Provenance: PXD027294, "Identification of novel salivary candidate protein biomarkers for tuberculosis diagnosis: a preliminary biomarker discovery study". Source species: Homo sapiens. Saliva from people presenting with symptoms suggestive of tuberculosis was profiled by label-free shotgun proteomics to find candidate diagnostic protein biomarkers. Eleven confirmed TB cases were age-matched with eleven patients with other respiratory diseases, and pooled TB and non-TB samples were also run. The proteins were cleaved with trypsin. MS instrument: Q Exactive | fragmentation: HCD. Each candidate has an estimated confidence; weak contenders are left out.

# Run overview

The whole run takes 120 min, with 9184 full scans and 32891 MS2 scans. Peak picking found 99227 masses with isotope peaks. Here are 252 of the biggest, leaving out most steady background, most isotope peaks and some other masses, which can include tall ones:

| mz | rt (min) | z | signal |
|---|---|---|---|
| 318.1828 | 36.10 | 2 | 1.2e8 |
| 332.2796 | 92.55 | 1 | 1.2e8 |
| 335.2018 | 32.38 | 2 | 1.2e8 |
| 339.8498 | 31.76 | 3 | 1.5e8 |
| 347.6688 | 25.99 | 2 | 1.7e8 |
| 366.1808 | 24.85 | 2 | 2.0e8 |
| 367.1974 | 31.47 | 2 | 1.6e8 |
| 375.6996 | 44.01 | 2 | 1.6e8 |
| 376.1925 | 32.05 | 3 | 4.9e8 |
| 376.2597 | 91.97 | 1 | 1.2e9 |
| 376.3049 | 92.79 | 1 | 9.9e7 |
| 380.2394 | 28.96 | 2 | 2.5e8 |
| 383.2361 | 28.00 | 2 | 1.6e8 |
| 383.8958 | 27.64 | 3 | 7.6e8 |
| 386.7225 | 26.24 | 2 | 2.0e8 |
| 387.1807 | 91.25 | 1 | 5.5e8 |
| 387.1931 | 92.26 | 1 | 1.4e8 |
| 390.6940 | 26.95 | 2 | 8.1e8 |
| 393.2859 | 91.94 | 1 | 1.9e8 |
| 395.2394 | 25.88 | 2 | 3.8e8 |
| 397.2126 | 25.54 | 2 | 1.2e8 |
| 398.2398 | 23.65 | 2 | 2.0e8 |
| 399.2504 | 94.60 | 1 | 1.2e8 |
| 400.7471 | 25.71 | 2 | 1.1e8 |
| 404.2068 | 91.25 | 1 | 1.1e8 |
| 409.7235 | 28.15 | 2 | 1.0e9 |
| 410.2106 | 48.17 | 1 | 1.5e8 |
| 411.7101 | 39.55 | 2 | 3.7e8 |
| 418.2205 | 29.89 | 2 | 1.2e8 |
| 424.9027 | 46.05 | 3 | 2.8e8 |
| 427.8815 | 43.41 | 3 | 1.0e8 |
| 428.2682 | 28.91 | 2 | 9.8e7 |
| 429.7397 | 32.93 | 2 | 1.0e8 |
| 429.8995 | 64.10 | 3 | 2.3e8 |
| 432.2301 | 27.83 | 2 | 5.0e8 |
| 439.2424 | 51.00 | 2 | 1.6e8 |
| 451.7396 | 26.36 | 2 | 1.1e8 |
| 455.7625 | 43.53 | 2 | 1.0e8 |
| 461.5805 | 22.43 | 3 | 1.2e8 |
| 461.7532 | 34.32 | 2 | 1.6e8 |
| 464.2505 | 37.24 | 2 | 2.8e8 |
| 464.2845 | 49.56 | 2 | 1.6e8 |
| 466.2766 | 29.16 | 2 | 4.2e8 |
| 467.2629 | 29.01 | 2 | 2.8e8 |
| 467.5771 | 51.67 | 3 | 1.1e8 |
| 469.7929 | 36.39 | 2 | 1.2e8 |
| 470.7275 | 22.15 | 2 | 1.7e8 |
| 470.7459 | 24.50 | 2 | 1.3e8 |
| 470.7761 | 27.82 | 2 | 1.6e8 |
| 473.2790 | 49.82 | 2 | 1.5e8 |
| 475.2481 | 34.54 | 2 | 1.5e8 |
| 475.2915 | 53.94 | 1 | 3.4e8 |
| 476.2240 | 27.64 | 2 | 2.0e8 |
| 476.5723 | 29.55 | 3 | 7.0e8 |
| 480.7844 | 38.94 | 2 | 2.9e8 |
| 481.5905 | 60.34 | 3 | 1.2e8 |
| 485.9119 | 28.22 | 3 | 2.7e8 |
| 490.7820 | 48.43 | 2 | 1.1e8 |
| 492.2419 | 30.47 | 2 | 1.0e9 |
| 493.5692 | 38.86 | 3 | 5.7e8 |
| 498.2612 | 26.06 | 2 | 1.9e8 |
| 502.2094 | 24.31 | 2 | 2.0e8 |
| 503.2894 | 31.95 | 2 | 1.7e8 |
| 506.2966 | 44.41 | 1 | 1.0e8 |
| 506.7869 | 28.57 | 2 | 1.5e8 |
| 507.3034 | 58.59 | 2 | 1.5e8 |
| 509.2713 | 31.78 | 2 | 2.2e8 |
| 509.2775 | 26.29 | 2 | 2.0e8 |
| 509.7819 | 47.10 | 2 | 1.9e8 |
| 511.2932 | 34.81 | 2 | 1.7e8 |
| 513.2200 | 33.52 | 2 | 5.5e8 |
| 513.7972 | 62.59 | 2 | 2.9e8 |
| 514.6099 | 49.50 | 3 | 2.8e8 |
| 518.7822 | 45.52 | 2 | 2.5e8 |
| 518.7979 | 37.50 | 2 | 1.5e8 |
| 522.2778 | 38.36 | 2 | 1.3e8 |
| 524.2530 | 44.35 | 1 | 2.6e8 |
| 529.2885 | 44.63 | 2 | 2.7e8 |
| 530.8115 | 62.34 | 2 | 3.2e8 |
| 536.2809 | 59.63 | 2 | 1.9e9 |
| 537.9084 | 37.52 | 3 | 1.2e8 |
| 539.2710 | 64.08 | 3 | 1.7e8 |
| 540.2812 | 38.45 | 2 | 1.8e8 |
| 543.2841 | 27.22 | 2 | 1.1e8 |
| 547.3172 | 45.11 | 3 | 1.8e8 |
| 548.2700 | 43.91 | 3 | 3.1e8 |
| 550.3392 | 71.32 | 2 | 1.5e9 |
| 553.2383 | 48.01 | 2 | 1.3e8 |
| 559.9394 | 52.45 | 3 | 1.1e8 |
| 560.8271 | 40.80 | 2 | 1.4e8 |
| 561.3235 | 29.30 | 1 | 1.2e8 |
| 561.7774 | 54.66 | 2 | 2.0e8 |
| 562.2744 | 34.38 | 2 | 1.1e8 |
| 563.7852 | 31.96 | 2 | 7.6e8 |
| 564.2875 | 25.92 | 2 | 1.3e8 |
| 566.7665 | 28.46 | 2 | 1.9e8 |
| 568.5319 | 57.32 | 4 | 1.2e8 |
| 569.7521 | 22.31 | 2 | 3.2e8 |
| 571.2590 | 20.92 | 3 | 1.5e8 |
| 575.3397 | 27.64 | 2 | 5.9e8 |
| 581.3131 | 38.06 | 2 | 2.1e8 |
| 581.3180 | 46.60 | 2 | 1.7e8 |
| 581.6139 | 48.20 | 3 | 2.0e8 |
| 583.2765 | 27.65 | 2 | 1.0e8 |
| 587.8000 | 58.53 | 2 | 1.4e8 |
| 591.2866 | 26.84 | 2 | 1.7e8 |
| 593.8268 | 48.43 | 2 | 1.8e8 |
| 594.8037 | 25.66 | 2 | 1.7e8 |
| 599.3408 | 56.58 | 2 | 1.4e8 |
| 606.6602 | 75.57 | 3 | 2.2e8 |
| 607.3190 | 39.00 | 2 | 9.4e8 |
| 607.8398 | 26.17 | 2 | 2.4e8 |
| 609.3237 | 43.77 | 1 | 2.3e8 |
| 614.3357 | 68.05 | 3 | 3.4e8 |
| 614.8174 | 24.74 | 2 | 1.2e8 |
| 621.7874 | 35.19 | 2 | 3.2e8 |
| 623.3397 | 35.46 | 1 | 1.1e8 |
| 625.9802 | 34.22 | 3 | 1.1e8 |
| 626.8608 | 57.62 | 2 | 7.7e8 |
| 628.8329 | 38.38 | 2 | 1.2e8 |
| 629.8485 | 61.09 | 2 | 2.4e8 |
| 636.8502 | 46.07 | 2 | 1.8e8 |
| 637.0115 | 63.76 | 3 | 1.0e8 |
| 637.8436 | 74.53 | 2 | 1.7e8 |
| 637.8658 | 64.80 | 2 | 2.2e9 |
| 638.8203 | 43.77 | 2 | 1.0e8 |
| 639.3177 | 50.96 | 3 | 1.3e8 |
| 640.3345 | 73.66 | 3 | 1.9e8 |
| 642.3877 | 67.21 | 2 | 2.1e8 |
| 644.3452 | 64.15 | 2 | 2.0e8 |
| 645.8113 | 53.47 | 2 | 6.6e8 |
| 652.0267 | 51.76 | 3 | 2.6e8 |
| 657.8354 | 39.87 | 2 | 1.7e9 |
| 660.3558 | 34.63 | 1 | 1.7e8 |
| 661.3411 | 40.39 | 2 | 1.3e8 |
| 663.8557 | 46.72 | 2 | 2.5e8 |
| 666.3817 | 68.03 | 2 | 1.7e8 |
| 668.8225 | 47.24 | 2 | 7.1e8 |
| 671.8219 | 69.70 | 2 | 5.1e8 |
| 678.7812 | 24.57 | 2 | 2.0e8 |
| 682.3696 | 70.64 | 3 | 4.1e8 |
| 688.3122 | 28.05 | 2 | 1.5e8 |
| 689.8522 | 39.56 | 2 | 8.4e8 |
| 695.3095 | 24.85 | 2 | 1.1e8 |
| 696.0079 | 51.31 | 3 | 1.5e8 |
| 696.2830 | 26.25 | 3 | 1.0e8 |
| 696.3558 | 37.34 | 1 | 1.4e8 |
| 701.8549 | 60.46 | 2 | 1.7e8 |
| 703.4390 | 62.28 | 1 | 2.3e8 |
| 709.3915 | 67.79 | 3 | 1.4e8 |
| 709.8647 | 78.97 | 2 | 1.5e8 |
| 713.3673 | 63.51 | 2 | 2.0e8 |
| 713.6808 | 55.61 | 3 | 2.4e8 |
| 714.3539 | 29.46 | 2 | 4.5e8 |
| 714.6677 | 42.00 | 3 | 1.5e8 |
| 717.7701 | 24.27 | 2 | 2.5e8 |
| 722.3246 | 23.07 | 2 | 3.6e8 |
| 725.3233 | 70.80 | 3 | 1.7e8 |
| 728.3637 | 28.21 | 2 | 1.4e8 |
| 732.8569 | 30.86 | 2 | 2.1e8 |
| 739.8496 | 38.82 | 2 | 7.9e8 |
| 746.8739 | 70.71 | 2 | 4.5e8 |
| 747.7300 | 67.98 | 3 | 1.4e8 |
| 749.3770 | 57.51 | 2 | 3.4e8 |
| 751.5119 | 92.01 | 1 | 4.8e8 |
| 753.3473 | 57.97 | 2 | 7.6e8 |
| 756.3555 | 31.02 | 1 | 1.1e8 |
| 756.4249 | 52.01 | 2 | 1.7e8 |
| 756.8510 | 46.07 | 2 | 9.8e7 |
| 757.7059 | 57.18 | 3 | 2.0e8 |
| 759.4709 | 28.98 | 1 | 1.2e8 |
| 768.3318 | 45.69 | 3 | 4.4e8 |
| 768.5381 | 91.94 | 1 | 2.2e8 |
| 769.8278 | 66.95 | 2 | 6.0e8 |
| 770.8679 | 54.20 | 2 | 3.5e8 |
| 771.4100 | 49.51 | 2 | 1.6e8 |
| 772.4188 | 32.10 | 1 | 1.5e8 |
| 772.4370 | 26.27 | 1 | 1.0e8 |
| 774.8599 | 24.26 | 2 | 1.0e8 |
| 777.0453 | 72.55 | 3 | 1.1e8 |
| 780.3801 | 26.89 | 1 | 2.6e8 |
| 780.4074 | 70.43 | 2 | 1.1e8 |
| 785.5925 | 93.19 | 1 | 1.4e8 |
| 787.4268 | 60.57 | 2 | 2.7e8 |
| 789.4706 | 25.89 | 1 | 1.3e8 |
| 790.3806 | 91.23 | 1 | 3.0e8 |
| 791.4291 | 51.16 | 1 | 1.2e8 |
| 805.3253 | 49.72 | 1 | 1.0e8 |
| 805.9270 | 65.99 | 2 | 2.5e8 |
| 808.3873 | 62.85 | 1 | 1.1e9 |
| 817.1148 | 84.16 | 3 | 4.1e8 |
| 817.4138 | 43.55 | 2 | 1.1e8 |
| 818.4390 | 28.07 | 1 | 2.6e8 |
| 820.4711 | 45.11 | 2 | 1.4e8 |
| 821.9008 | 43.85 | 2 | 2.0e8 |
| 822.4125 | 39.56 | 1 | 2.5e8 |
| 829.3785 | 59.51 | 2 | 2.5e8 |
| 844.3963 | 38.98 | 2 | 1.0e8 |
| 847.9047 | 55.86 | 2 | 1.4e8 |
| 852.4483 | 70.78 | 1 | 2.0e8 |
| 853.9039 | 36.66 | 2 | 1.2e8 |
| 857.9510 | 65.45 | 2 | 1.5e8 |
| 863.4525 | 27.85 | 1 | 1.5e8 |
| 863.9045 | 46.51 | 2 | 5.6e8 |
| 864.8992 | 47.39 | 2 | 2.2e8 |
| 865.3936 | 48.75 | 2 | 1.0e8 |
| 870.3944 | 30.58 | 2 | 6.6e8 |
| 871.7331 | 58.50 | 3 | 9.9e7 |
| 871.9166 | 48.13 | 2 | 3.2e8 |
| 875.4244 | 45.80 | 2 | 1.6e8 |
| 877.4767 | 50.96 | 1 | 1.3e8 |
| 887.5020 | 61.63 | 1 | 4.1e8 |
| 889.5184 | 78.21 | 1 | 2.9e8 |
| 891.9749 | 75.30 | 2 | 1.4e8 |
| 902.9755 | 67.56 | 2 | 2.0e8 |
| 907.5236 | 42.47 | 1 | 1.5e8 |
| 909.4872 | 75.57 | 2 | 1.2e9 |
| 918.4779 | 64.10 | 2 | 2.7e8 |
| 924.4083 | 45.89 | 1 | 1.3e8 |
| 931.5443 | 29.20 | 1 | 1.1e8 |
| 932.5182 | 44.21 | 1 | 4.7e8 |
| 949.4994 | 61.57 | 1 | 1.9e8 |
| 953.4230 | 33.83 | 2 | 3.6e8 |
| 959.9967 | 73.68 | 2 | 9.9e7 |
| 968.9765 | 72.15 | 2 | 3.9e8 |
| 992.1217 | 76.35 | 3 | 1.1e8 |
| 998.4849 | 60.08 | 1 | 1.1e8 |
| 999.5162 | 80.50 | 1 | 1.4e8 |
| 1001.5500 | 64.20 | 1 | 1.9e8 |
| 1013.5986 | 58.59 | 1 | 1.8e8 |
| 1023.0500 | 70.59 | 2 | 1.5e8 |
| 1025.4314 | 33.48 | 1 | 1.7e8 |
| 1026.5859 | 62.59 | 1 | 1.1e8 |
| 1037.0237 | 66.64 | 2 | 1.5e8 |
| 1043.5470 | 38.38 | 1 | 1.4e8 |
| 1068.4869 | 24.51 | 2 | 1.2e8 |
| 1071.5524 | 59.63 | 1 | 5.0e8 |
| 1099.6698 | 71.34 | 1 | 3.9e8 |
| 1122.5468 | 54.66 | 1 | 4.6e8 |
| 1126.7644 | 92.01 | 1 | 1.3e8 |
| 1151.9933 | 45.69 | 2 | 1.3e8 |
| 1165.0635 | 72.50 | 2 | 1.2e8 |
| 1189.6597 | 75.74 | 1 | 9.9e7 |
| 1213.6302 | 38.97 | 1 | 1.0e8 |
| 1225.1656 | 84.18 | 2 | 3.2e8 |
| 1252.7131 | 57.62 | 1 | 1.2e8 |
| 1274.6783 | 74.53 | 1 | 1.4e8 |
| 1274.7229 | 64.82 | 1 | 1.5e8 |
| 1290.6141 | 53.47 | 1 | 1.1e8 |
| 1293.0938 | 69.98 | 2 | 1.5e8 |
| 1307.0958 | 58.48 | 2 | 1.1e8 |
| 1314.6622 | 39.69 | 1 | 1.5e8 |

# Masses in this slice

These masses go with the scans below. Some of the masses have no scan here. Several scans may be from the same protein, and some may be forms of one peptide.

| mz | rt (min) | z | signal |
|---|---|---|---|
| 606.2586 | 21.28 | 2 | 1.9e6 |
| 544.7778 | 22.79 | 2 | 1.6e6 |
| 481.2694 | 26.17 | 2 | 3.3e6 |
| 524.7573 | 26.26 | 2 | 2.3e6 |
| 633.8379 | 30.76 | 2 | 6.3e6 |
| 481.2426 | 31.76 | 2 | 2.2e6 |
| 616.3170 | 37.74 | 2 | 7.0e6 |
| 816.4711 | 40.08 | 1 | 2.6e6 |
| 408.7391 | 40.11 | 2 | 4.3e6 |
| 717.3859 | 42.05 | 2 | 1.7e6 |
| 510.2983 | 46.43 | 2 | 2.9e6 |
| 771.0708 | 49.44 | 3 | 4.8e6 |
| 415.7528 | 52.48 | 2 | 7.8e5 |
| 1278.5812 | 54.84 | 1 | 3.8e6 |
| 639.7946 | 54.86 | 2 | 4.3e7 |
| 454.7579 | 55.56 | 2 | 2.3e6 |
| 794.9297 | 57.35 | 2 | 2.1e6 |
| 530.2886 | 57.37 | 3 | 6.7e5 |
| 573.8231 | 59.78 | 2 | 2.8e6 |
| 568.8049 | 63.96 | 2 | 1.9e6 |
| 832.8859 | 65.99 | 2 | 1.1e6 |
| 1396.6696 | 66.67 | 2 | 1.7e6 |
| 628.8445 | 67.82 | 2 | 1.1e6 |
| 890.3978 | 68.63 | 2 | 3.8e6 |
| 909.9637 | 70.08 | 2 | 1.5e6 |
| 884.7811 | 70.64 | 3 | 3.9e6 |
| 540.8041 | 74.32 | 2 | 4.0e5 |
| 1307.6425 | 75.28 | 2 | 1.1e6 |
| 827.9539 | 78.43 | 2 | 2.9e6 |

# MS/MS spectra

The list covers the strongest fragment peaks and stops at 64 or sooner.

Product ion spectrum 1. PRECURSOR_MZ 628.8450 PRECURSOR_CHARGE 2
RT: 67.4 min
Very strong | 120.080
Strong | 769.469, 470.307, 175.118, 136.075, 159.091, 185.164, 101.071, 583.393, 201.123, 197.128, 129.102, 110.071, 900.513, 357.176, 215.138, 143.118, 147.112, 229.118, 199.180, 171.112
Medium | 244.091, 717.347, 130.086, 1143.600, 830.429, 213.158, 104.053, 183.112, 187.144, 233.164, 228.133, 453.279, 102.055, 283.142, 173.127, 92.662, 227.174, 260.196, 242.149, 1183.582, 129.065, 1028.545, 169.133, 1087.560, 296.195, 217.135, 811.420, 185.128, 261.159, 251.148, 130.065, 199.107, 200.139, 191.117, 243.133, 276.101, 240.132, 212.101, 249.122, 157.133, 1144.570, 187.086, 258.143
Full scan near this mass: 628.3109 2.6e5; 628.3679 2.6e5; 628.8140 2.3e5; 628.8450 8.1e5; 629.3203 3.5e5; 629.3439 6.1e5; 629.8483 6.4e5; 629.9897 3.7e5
Explained peaks:
769.469	y(6)+
470.307	y(4)+
175.118	y(1)+
159.091	W immonium
101.071	Q immonium
583.393	y(5)+
201.123	a(2)+
900.513	y(7)+
357.176	b(3)+
229.118	b(2)+
1143.600	y(9)+
104.053	M immonium
453.279	y(4)-NH3+
296.195	int(PVV)
Likeliest peptide: IDQMWLPVVR
Confidence: firm, 99%
Protein: Phosphoglycerate mutase 1 (PGAM1, P18669) (or a close relative)

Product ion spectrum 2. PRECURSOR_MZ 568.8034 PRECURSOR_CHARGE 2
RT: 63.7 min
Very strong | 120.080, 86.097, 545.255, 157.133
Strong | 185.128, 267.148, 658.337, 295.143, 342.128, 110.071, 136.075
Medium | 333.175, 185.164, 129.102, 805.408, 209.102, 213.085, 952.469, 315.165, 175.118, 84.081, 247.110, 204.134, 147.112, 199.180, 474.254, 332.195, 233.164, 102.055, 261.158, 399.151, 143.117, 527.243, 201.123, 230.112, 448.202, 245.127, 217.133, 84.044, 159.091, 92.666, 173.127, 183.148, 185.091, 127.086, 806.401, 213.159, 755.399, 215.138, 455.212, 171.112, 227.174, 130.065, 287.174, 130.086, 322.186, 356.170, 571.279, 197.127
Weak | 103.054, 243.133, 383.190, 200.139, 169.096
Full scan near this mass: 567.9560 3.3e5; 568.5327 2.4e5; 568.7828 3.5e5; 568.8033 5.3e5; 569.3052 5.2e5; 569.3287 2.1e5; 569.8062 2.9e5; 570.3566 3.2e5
Explained peaks:
120.080	F immonium
86.097	L/I immonium
545.255	y(5)+
157.133	a(2)+
185.128	b(2)+
267.148	int(FF-CO)
658.337	y(6)+
295.143	int(FF)
342.128	int(PDE)
333.175	y(3)+
129.102	y(1)-H2O+
805.408	y(7)+
213.085	int(PD)
952.469	y(8)+
315.165	y(3)-H2O+
84.081	K-NH3 immonium
204.134	y(2)+
147.112	y(1)+
332.195	b(3)+
233.164	int(IF-CO)
102.055	E immonium
261.158	int(IF)
399.151	int(PDEG)
527.243	y(5)-H2O+
448.202	y(4)+
84.044	E-H2O immonium
185.091	int(PD-CO)
455.212	int(LPDE)
130.086	y(1)-NH3+
Likeliest peptide: AIFFLPDEGK
Confidence: firm, 99%
Protein: Alpha-1-antitrypsin (SERPINA1, P01009)

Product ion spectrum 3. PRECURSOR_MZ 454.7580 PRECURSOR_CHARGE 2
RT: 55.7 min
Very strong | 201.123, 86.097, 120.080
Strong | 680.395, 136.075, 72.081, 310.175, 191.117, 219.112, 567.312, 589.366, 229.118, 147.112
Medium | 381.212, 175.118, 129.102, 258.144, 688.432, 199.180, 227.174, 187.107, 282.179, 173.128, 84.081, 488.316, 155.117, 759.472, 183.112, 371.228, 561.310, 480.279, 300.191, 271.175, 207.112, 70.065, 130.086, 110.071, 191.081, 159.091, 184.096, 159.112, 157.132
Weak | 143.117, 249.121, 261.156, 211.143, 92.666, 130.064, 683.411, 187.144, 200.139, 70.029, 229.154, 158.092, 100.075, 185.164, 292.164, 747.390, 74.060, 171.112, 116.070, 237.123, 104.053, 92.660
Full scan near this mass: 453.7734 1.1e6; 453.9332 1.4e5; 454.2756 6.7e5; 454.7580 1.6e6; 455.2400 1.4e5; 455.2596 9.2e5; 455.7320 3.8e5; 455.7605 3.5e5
Explained peaks:
201.123	b(2)+
86.097	L/I immonium
136.075	Y immonium
72.081	V immonium
310.175	y(2)+
229.118	int(VE)
147.112	y(1)+
129.102	y(1)-H2O+
199.180	int(LI-CO)
227.174	int(LI)
173.128	a(2)+
84.081	K-NH3 immonium
183.112	b(2)-H2O+
371.228	b(4)+
130.086	y(1)-NH3+
143.117	int(IG-CO)
292.164	y(2)-H2O+
171.112	int(IG)
Likeliest peptide: SLIGVEYK
Confidence: speculative, 15%
Alternatives: TVYGLLDK - speculative, 15%; something unlisted - fair, 70%

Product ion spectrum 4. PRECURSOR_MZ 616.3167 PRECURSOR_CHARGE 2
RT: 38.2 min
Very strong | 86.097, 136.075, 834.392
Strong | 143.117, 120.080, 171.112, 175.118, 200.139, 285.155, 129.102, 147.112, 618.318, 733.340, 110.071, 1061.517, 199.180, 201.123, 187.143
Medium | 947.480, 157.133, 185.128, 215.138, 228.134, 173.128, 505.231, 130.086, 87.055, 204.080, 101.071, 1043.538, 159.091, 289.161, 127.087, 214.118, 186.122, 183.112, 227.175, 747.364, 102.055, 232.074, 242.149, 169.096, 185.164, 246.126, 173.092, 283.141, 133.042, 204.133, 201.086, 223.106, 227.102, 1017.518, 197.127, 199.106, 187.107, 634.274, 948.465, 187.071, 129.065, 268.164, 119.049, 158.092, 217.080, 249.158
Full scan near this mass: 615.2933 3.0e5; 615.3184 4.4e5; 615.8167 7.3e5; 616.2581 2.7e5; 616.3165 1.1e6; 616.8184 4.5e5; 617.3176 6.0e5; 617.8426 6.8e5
Explained peaks: nothing assigned
Likeliest peptide: unidentified

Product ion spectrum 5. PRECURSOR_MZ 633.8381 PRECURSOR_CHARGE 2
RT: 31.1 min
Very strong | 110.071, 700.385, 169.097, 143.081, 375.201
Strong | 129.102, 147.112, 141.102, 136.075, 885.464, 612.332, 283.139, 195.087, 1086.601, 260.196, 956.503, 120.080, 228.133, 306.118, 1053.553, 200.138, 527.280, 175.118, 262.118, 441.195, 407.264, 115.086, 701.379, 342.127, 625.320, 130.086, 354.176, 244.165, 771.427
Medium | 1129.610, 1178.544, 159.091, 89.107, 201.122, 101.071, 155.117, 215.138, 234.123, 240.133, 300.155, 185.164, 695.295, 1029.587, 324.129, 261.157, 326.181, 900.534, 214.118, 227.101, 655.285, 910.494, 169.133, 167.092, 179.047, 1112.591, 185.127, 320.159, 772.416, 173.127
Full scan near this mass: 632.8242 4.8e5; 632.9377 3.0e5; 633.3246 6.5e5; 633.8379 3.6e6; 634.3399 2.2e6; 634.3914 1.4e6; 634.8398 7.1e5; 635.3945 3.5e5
Explained peaks:
110.071	H immonium
195.087	b(2)+
306.118	b(3)-H2O+
175.118	y(1)+
262.118	b(5)++
625.320	p-NH3++
1129.610	y(9)+
159.091	W immonium
101.071	Q immonium
324.129	b(3)+
167.092	a(2)+
1112.591	y(9)-NH3+
Likeliest peptide: HGEAQVK[Carbamyl]IWR
Confidence: tentative, 55%
Alternatives: something unlisted - tentative, 45%
Protein: Phosphoglycerate mutase 1 (PGAM1, P18669) (or a close relative), if the peptide is right

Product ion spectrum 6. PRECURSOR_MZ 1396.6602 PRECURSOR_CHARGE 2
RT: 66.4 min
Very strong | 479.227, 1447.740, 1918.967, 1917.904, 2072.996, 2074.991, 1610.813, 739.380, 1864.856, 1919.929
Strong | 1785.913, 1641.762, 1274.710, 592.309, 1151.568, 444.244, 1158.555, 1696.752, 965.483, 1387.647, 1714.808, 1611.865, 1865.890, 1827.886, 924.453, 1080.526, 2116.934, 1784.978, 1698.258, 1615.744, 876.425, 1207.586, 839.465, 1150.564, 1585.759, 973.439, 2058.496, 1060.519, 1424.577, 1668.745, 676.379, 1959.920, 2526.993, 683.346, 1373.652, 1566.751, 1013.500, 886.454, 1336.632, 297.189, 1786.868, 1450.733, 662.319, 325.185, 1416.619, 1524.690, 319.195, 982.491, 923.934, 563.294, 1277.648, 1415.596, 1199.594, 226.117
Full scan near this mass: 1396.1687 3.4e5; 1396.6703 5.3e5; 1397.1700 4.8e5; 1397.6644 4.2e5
Explained peaks:
479.227	y(4)+
739.380	y(6)+
592.309	y(5)+
1151.568	b(12)+ isotope
1158.555	y(10)+
1696.752	y(16)-NH3+
965.483	b(10)+
1387.647	p-H2O++
2116.934	y(20)+
876.425	b(9)-H2O+
1207.586	b(13)+
1150.564	b(12)+
676.379	b(7)+
1373.652	y(12)+
886.454	y(7)+
325.185	int(GPGI)
319.195	y(3)+
563.294	b(6)+
226.117	int(AGP)
Likeliest peptide: HTGPGILSMANAGPN[Deamidated]TNGSQFFIC[Carbamidomethyl]TAK
Confidence: tentative, 45%
Alternatives: HTGPGILSMANAGPNTN[Deamidated]GSQFFIC[Carbamidomethyl]TAK - speculative, 30%; HTGPGILSMAN[Deamidated]AGPNTNGSQFFIC[Carbamidomethyl]TAK - speculative, 10%; HTGPGILSMANAGPNTNGSQFFIC[Carbamidomethyl]TAK isolated at M+1 - speculative, 5%
Protein: Peptidyl-prolyl cis-trans isomerase A (PPIA, P62937)

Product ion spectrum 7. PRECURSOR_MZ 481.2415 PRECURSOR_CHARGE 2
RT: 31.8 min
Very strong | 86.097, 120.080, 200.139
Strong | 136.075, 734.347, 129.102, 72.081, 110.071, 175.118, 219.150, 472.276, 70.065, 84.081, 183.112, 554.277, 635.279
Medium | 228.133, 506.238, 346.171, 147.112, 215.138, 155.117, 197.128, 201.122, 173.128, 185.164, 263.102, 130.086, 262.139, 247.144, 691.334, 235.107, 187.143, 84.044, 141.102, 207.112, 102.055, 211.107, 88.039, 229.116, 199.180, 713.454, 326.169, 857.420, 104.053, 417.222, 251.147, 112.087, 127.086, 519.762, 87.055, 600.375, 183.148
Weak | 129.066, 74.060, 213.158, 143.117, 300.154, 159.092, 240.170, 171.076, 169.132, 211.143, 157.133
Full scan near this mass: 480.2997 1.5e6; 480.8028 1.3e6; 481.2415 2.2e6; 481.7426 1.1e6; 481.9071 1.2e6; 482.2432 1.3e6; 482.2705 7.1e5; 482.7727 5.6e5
Explained peaks:
86.097	L/I immonium
200.139	a(2)+
734.347	y(6)+
72.081	V immonium
175.118	y(1)+
635.279	y(5)+
228.133	b(2)+
506.238	y(4)+
84.044	E-H2O immonium
102.055	E immonium
211.107	b(2)-NH3+
104.053	M immonium
112.087	R-NH3 immonium
87.055	a(1)+
300.154	int(VEA)
Likeliest peptide: NIVEAMER
Confidence: good, 95%
Protein: Peptidyl-prolyl cis-trans isomerase A (PPIA, P62937)

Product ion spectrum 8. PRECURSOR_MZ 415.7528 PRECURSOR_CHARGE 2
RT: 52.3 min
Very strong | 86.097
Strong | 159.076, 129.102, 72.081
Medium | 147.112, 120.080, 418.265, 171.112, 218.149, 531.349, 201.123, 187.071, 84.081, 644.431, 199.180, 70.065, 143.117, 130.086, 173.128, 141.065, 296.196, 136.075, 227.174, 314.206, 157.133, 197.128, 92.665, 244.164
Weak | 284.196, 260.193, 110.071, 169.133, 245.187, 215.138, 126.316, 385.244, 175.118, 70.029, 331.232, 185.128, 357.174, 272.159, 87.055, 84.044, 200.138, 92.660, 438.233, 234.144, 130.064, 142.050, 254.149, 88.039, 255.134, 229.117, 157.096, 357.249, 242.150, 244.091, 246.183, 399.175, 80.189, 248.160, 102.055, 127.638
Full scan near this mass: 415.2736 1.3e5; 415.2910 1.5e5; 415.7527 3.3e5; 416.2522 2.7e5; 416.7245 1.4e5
Explained peaks:
86.097	L/I immonium
159.076	a(2)+
129.102	y(1)-H2O+
147.112	y(1)+
531.349	y(5)+
201.123	int(IS)
187.071	b(2)+
84.081	K-NH3 immonium
644.431	y(6)+
130.086	y(1)-NH3+
173.128	int(IS-CO)
314.206	y(3)-NH3+
157.133	int(AI-CO)
260.193	y(2)+
385.244	int(AISL)
331.232	y(3)+
185.128	int(AI)
272.159	a(3)+
88.039	a(1)+
Likeliest peptide: DAISLAIK
Confidence: good, 90%
Protein: Amyloid-beta A4 precursor protein-binding family A member 1 (APBA1, Q02410)

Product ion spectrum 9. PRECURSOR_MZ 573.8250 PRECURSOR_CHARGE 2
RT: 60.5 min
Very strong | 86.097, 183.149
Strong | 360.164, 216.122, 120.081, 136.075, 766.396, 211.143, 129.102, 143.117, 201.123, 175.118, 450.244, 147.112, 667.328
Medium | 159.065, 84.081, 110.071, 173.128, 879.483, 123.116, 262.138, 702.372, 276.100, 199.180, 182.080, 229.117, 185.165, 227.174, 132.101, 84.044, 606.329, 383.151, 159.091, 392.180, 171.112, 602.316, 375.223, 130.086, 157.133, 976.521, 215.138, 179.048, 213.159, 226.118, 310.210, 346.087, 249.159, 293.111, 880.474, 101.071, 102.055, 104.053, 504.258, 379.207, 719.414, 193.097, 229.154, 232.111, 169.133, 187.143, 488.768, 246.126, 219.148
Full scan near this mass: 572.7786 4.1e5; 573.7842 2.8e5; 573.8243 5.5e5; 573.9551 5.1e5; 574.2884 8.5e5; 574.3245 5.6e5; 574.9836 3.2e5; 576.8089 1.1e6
Explained peaks:
86.097	L/I immonium
136.075	Y immonium
766.396	y(6)+
129.102	y(1)-H2O+
143.117	a(2)+
147.112	y(1)+
667.328	y(5)+
84.081	K-NH3 immonium
879.483	y(7)+
262.138	y(2)+
84.044	E-H2O immonium
392.180	int(VYE)
171.112	b(2)+
602.316	int(PIVYE)
375.223	y(3)+
130.086	y(1)-NH3+
976.521	y(8)+
310.210	int(PIV)
102.055	E immonium
504.258	y(4)+
488.768	y(8)++
Likeliest peptide: GIPIVYELDK
Confidence: firm, 99%
Protein: Phosphoglycerate mutase 1 (PGAM1, P18669) (or a close relative)

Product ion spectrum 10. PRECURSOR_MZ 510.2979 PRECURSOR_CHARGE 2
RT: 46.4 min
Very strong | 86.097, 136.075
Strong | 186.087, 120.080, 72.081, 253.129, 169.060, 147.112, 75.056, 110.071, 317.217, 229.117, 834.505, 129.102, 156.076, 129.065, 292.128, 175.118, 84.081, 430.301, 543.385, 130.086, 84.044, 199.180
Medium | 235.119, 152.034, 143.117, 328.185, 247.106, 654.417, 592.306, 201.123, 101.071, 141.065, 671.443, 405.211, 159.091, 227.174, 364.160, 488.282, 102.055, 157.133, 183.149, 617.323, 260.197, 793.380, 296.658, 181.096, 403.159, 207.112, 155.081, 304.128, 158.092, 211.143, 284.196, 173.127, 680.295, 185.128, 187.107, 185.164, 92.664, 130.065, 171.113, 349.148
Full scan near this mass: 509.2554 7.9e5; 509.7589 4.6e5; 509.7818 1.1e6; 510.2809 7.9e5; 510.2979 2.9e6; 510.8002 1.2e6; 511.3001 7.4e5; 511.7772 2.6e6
Explained peaks:
86.097	L/I immonium
136.075	Y immonium
186.087	b(2)+
169.060	b(2)-NH3+
147.112	y(1)+
317.217	y(3)+
834.505	y(7)+
129.102	y(1)-H2O+
84.081	K-NH3 immonium
430.301	y(4)+
543.385	y(5)+
130.086	y(1)-NH3+
84.044	Q-NH3 immonium
654.417	y(6)-NH3+
101.071	Q immonium
671.443	y(6)+
405.211	int(YQL)
260.197	y(2)+
158.092	a(2)+
284.196	int(LLG)
349.148	b(3)+
Likeliest peptide: GQYQLLGIK
Confidence: firm, 99%
Protein: Pancreatic adenocarcinoma up-regulated factor (ZG16B, Q96DA0)

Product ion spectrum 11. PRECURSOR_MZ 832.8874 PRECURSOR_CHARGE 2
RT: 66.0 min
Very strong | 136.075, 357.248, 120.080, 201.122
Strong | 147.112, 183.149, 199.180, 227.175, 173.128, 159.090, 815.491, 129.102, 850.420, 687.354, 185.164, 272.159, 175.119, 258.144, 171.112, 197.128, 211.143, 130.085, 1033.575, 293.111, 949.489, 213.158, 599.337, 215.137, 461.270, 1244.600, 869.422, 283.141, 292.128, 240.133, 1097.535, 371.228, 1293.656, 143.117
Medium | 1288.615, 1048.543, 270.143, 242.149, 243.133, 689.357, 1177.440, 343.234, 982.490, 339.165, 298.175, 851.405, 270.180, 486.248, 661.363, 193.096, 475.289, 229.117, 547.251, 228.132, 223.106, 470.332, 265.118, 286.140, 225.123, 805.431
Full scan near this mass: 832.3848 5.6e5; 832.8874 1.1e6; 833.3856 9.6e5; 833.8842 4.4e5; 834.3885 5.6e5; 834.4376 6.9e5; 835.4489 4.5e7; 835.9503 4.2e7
Explained peaks:
136.075	Y immonium
120.080	F immonium
147.112	y(1)+
129.102	y(1)-H2O+
258.144	y(2)-NH3+
130.085	y(1)-NH3+
461.270	y(4)+
1244.600	y(10)+
869.422	y(7)+
292.128	b(3)+
1097.535	y(9)+
982.490	y(8)+
851.405	y(7)-H2O+
Likeliest peptide: AGYEFDIC[Carbamidomethyl]FTSVQK
Confidence: firm, 99%
Protein: Phosphoglycerate mutase 1 (PGAM1, P18669)

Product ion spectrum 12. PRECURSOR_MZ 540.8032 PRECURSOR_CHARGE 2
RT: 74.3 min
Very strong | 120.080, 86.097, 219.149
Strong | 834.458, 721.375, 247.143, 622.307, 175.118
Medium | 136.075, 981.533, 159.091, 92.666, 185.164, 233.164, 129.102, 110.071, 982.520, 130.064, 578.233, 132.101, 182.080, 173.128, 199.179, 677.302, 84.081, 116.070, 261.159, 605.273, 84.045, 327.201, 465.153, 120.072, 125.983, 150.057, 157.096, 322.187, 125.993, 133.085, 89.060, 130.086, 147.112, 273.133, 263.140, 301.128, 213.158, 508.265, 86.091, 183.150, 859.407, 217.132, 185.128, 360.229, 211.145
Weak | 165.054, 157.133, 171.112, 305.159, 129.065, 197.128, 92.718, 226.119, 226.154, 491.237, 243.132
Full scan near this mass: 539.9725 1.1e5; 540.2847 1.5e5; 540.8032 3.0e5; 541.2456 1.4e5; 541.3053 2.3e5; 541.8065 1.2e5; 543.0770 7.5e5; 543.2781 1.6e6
Explained peaks:
120.080	F immonium
86.097	L/I immonium
219.149	a(2)+
834.458	y(7)+
721.375	y(6)+
247.143	b(2)+
981.533	y(8)+
233.164	int(FL-CO)
132.101	y(1)+
84.081	K-NH3 immonium
261.159	int(FL)
84.045	Q-NH3 immonium
263.140	y(2)+
185.128	int(LA)
360.229	b(3)+
157.133	int(LA-CO)
Likeliest peptide: VFLAQKMMI
Confidence: good, 95%
Protein: Pyruvate kinase PKM (PKM, P14618) (or a close relative)

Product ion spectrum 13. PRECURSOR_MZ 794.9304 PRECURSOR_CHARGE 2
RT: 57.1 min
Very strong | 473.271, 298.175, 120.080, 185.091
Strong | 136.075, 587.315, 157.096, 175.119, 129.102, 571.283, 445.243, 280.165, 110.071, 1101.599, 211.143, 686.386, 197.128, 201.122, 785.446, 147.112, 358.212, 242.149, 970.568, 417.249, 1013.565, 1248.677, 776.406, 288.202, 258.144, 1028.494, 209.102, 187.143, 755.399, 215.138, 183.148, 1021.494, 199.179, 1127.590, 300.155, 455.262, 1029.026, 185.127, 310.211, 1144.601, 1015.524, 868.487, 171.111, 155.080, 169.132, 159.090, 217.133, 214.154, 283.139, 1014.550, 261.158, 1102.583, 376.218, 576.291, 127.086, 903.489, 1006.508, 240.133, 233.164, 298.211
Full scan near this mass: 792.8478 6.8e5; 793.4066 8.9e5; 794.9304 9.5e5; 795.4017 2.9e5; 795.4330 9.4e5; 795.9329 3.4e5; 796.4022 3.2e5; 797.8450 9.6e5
Explained peaks:
473.271	y(4)+
298.175	b(3)+
120.080	F immonium
185.091	b(2)+
587.315	y(5)+
157.096	a(2)+
129.102	y(1)-H2O+
445.243	b(4)+
280.165	b(3)-H2O+
211.143	int(PL)
686.386	y(6)+
785.446	y(7)+
147.112	y(1)+
358.212	y(3)-H2O+
417.249	a(4)+
1013.565	y(9)+
258.144	y(2)-NH3+
183.148	int(PL-CO)
1127.590	y(10)-NH3+
455.262	y(4)-H2O+
1144.601	y(10)+
261.158	int(LF)
376.218	y(3)+
576.291	b(5)+
903.489	b(8)+
233.164	int(LF-CO)
Likeliest peptide: SPLFMGK[Carbamyl]VVNPTQK
Confidence: good, 90%
Protein: Alpha-1-antitrypsin (SERPINA1, P01009)

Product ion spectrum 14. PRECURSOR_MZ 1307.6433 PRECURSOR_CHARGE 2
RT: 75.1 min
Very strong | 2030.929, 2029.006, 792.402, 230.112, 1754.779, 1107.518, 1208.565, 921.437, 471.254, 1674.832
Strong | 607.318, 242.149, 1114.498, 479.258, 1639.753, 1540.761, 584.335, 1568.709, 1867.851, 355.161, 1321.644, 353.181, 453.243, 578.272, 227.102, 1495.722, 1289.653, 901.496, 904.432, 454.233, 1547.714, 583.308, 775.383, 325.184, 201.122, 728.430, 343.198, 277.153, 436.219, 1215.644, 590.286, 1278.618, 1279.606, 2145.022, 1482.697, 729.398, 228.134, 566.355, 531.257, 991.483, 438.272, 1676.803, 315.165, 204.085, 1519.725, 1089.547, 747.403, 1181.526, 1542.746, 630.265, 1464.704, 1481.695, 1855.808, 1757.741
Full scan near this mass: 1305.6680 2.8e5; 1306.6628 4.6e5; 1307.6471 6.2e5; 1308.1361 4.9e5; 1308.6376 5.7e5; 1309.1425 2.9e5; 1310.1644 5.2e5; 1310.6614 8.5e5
Explained peaks:
2030.929	y(17)+
792.402	y(7)+
230.112	b(2)+
1754.779	y(15)+
1107.518	y(9)+
1208.565	y(10)+
921.437	y(8)+
471.254	b(5)+
607.318	y(5)+
242.149	int(QL)
479.258	y(4)+
1639.753	y(14)+
584.335	b(6)+
1568.709	y(13)+
1867.851	y(16)+
1321.644	y(11)+
453.243	b(5)-H2O+
454.233	b(5)-NH3+
775.383	y(7)-NH3+
325.184	b(3)-H2O+
343.198	b(3)+
277.153	int(IY)
590.286	y(5)-NH3+
1482.697	y(12)+ isotope
729.398	b(7)-H2O+
1676.803	b(15)-NH3+
315.165	y(3)-NH3+
747.403	b(7)+
1481.695	y(12)+
Likeliest peptide: TQLGAIYIDASC[Carbamidomethyl]LTWEGQQFQGK
Confidence: good, 90%
Protein: Nuclear transport factor 2 (NUTF2, P61970)

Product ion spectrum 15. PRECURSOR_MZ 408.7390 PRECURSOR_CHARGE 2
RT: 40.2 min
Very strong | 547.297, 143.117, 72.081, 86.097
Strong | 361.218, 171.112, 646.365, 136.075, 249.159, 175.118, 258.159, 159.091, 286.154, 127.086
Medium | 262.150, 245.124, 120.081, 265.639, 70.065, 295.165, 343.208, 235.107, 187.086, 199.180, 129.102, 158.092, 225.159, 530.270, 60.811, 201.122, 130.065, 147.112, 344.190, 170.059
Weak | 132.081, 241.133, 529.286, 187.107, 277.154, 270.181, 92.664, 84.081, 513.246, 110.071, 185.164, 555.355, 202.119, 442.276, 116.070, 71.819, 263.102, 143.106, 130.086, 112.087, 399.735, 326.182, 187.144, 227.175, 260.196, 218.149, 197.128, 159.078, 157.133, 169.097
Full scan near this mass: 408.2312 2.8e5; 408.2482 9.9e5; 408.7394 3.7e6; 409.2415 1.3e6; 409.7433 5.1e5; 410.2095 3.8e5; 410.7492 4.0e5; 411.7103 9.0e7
Explained peaks:
547.297	y(4)+
143.117	a(2)+
72.081	V immonium
86.097	L/I immonium
361.218	y(3)+
171.112	b(2)+
646.365	y(5)+
175.118	y(1)+
258.159	int(VW-CO)
159.091	W immonium
286.154	int(VW)
262.150	y(2)+
245.124	y(2)-NH3+
265.639	y(4)-NH3++
343.208	y(3)-H2O+
158.092	y(1)-NH3+
530.270	y(4)-NH3+
344.190	y(3)-NH3+
529.286	y(4)-H2O+
187.107	int(VS)
270.181	b(3)+
112.087	R-NH3 immonium
399.735	p-H2O++
169.097	int(VS-H2O)
Likeliest peptide: GLVWVSR
Confidence: firm, 99%
Protein: Immunoglobulin heavy variable 3-74 (IGHV3-74, A0A0B4J1X5)

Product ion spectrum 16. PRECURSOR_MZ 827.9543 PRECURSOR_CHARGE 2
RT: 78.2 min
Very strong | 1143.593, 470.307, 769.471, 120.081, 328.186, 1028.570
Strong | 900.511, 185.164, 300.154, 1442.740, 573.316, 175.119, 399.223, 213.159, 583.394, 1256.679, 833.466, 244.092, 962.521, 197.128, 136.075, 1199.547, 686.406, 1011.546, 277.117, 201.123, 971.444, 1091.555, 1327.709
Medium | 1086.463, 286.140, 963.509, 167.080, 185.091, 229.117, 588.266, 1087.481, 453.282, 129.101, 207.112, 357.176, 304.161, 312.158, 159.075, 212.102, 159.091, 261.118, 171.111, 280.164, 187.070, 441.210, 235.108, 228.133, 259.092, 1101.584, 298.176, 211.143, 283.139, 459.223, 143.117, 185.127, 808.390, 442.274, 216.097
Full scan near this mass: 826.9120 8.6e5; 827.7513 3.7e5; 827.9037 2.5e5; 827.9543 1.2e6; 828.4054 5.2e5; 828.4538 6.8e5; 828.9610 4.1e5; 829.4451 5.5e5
Against scan 1, the neutral mass is about 398.22 Da heavier. The peaks in common include scan 1's y(1)+, y(4)+, y(5)+, y(6)+, y(7)+ and y(9)+.
Explained peaks:
1143.593	y(9)+
470.307	y(4)+
769.471	y(6)+
328.186	b(3)+
1028.570	y(8)+
900.511	y(7)+
185.164	a(2)+
300.154	int(LDA)
1442.740	y(12)+
175.119	y(1)+
399.223	b(4)+
213.159	b(2)+
583.394	y(5)+
1256.679	y(10)+
244.092	int(DQ)
197.128	int(PV)
1011.546	y(8)-NH3+
201.123	int(LD-CO)
1327.709	y(11)+
229.117	int(LD)
453.282	y(4)-NH3+
357.176	int(IDQ)
159.075	int(DA-CO)
159.091	W immonium
187.070	int(DA)
211.143	int(LP)
185.127	int(AI)
216.097	int(DQ-CO)
Likeliest peptide: VLDAIDQMWLPVVR
Confidence: firm, 99%
Protein: Phosphoglycerate mutase 1 (PGAM1, P18669) (or a close relative)

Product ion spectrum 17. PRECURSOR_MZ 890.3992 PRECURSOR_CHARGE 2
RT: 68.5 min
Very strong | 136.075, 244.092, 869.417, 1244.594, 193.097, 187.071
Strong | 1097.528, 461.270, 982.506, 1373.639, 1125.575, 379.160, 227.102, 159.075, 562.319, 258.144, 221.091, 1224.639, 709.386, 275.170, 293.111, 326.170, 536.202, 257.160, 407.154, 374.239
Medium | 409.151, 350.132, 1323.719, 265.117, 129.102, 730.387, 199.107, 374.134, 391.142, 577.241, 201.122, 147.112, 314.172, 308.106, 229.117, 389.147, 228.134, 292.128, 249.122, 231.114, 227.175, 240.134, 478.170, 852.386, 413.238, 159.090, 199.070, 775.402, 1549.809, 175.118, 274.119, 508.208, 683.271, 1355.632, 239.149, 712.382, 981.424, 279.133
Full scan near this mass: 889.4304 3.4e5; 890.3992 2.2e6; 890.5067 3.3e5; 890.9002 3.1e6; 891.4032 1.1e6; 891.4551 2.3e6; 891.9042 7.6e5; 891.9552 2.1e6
Compared with scan 11, the neutral mass is about 115.02 Da heavier. The peaks in common include that scan's y(1)+, y(4)+, y(7)+, y(8)+, y(9)+ and y(10)+. Moved by the same mass: scan 11's b(3)+ to 407.154 (b(4)+ here).
Explained peaks:
136.075	Y immonium
244.092	b(3)+
869.417	y(7)+
1244.594	y(10)+
193.097	int(GY-CO)
187.071	b(2)+
1097.528	y(9)+
461.270	y(4)+
982.506	y(8)+
1373.639	y(11)+
379.160	a(4)+
159.075	a(2)+
562.319	y(5)+
258.144	y(2)-NH3+
221.091	int(GY)
709.386	y(6)+
275.170	y(2)+
293.111	int(YE)
536.202	b(5)+
257.160	y(2)-H2O+
407.154	b(4)+
374.239	y(3)+
409.151	int(C[Carbamidomethyl]FT)
350.132	int(GYE)
265.117	int(YE-CO)
129.102	y(1)-H2O+
391.142	int(C[Carbamidomethyl]FT-H2O)
201.122	int(DI-CO)
147.112	y(1)+
308.106	int(C[Carbamidomethyl]F)
229.117	int(DI)
389.147	b(4)-H2O+
228.134	int(VQ)
292.128	int(AGY)
249.122	int(FT)
231.114	int(FT-H2O)
852.386	y(7)-NH3+
274.119	int(IC[Carbamidomethyl])
683.271	b(6)+
1355.632	y(11)-H2O+
Likeliest peptide: DAGYEFDIC[Carbamidomethyl]FTSVQK
Confidence: firm, 99%
Protein: Phosphoglycerate mutase 1 (PGAM1, P18669)

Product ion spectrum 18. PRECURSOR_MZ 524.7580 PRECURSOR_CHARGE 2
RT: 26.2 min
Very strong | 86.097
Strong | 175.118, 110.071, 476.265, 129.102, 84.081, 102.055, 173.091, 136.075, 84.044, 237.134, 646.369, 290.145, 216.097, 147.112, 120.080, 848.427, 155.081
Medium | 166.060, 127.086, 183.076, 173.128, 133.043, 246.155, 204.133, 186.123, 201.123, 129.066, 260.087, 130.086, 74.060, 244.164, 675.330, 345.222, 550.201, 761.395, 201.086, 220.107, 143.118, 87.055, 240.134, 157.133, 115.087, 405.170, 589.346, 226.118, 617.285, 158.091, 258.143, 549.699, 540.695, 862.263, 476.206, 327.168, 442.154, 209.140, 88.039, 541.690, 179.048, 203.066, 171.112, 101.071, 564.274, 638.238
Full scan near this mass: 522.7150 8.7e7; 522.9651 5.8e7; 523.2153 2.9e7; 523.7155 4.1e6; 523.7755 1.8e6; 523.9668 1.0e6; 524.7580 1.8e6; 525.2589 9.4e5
Explained peaks:
86.097	L/I immonium
175.118	y(1)+
476.265	y(4)+
102.055	a(1)+
173.091	a(2)+
84.044	E-H2O immonium
646.369	y(6)+
848.427	y(8)+
183.076	b(2)-H2O+
246.155	y(2)+
260.087	int(SDG)
345.222	y(3)+
761.395	y(7)+
201.086	b(2)+
589.346	y(5)+
158.091	y(1)-NH3+
442.154	b(5)-H2O+
88.039	D immonium
Likeliest peptide: EASDGIMVAR
Confidence: firm, 99%
Protein: Pyruvate kinase PKM (PKM, P14618)

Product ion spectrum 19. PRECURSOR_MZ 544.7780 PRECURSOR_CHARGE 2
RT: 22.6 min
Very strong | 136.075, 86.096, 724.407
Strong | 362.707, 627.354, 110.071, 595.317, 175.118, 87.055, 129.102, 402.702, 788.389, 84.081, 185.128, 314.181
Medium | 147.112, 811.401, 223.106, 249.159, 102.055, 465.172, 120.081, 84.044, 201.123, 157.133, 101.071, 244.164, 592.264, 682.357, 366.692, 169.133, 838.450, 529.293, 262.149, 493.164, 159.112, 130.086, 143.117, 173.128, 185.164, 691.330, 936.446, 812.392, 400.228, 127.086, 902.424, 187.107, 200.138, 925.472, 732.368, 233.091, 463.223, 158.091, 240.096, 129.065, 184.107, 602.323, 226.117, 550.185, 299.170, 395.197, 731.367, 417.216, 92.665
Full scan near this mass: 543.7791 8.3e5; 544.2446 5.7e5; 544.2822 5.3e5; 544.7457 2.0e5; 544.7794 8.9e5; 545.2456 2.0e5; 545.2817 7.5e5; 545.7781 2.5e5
Explained peaks:
136.075	Y immonium
86.096	L/I immonium
724.407	y(7)+
362.707	y(7)++
627.354	y(6)+
175.118	y(1)+
87.055	N immonium
314.181	y(6)++
223.106	a(2)+
101.071	int(GA-CO)
838.450	y(8)+
925.472	y(9)+
233.091	b(2)-H2O+
158.091	y(1)-NH3+
129.065	int(GA)
417.216	y(4)+
Likeliest peptide: YSNPPLNGAR
Confidence: firm, 99%
Protein: Aspartate aminotransferase, mitochondrial (GOT2, P00505)

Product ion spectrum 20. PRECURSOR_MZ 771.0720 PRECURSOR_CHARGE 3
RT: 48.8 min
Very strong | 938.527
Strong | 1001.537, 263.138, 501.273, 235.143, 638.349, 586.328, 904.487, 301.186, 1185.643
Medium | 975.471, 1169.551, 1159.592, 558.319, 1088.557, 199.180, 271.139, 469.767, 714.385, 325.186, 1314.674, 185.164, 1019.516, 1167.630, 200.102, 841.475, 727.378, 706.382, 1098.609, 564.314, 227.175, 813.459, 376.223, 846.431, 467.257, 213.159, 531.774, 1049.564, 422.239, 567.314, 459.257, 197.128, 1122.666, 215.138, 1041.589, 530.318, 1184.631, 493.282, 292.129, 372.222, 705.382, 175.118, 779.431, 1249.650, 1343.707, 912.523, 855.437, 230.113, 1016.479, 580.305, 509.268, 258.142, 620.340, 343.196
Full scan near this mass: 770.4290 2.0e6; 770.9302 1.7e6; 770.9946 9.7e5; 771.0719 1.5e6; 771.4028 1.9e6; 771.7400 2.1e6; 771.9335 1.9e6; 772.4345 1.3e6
Explained peaks:
727.378	y(7)+
846.431	y(17)++
175.118	y(1)+
855.437	y(8)+
620.340	b(6)+
Likeliest peptide: RPPTPAGGRPDSPGLQAPAGQQR
Confidence: tentative, 60%
Alternatives: something unlisted - tentative, 40%
Protein: Amyloid-beta A4 precursor protein-binding family A member 1 (APBA1, Q02410), if the peptide is right

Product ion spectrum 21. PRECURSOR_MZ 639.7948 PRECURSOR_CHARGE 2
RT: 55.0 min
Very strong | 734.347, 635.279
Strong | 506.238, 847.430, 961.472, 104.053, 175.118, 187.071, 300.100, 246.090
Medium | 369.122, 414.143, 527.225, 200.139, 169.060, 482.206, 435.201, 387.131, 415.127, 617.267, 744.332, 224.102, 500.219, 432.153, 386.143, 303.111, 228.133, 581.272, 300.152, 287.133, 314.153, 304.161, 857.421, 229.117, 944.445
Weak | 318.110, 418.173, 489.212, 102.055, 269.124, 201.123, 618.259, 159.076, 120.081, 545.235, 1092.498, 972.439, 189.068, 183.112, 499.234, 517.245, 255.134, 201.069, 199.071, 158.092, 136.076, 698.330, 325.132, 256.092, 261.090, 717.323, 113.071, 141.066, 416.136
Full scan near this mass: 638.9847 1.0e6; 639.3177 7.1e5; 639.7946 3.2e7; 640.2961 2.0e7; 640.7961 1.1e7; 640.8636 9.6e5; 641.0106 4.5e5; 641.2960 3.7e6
Relative to scan 7, the neutral mass is about 317.11 Da heavier. Recurring here: scan 7's y(1)+, y(4)+, y(5)+ and y(6)+. Moved by the same mass: scan 7's b(2)+ to 545.235 (b(5)+ here).
Explained peaks:
734.347	y(6)+
635.279	y(5)+
506.238	y(4)+
847.430	y(7)+
961.472	y(8)+
104.053	M immonium
175.118	y(1)+
187.071	b(2)+
300.100	b(3)-H2O+
246.090	int(MN)
414.143	b(4)-H2O+
527.225	b(5)-H2O+
200.139	int(NI-CO)
169.060	b(2)-H2O+
435.201	y(3)+
415.127	b(4)-NH3+
617.267	y(5)-H2O+
432.153	b(4)+
303.111	int(GMN)
228.133	int(NI)
300.152	int(VEA)
287.133	y(2)-NH3+
304.161	y(2)+
229.117	int(VE)
944.445	y(8)-NH3+
318.110	b(3)+
418.173	y(3)-NH3+
489.212	y(4)-NH3+
102.055	a(1)+
201.123	int(VE-CO)
159.076	a(2)+
545.235	b(5)+
189.068	int(GM)
517.245	a(5)+
158.092	y(1)-NH3+
261.090	int(ME)
717.323	y(6)-NH3+
Likeliest peptide: EGMNIVEAMER
Confidence: firm, 99%
Protein: Peptidyl-prolyl cis-trans isomerase A (PPIA, P62937)

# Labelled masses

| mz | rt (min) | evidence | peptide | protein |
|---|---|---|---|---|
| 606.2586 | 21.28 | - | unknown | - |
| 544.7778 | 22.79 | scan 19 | YSNPPLNGAR | GOT2 |
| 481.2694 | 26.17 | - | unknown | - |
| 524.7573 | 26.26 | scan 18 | EASDGIMVAR | PKM |
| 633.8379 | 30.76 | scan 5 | HGEAQVK[Carbamyl]IWR (uncertain) | PGAM1 (or a close relative), if the peptide is right |
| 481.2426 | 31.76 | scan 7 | NIVEAMER | PPIA |
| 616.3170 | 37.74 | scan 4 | unknown | - |
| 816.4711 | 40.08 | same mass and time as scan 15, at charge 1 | GLVWVSR | IGHV3-74 |
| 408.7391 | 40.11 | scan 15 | GLVWVSR | IGHV3-74 |
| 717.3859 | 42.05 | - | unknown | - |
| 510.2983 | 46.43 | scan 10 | GQYQLLGIK | ZG16B |
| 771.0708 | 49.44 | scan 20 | RPPTPAGGRPDSPGLQAPAGQQR (uncertain) | APBA1, if the peptide is right |
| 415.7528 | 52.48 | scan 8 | DAISLAIK | APBA1 |
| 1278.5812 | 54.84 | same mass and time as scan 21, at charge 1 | EGMNIVEAMER | PPIA |
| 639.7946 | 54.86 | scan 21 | EGMNIVEAMER | PPIA |
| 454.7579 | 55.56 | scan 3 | SLIGVEYK (only a guess) | - |
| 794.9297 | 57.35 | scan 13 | SPLFMGK[Carbamyl]VVNPTQK | SERPINA1 |
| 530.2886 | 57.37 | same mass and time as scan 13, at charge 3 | SPLFMGK[Carbamyl]VVNPTQK | SERPINA1 |
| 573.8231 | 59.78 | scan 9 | GIPIVYELDK | PGAM1 (or a close relative) |
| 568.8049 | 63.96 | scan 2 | AIFFLPDEGK | SERPINA1 |
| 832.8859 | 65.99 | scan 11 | AGYEFDIC[Carbamidomethyl]FTSVQK | PGAM1 |
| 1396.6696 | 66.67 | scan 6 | HTGPGILSMANAGPN[Deamidated]TNGSQFFIC[Carbamidomethyl]TAK (modification uncertain) | PPIA |
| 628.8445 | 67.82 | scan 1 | IDQMWLPVVR | PGAM1 (or a close relative) |
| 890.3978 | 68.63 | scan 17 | DAGYEFDIC[Carbamidomethyl]FTSVQK | PGAM1 |
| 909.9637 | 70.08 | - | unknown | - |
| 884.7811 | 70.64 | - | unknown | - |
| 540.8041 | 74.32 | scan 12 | VFLAQKMMI | PKM (or a close relative) |
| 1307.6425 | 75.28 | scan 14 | TQLGAIYIDASC[Carbamidomethyl]LTWEGQQFQGK | NUTF2 |
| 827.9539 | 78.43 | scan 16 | VLDAIDQMWLPVVR | PGAM1 (or a close relative) |

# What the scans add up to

- Scans 1, 9, 11, 16 and 17: 5 peptides of Phosphoglycerate mutase 1 (PGAM1, P18669). These scans cover residues 47-61, 70-83 and 213-222 of its 254 residues. 3 of the peptides could also come from a close relative. Scan 5 may belong here too.
- Scans 2 and 13: 2 peptides of Alpha-1-antitrypsin (SERPINA1, P01009). These scans cover residues 274-283 and 405-418 of its 418 residues.
- Scans 6, 7 and 21: 3 peptides of Peptidyl-prolyl cis-trans isomerase A (PPIA, P62937). These scans cover residues 92-118 and 134-144 of its 165 residues.
- Scans 12 and 18: 2 peptides of Pyruvate kinase PKM (PKM, P14618). These scans cover residues 285-294 and 306-314 of its 531 residues. 1 of the peptides could also come from a close relative.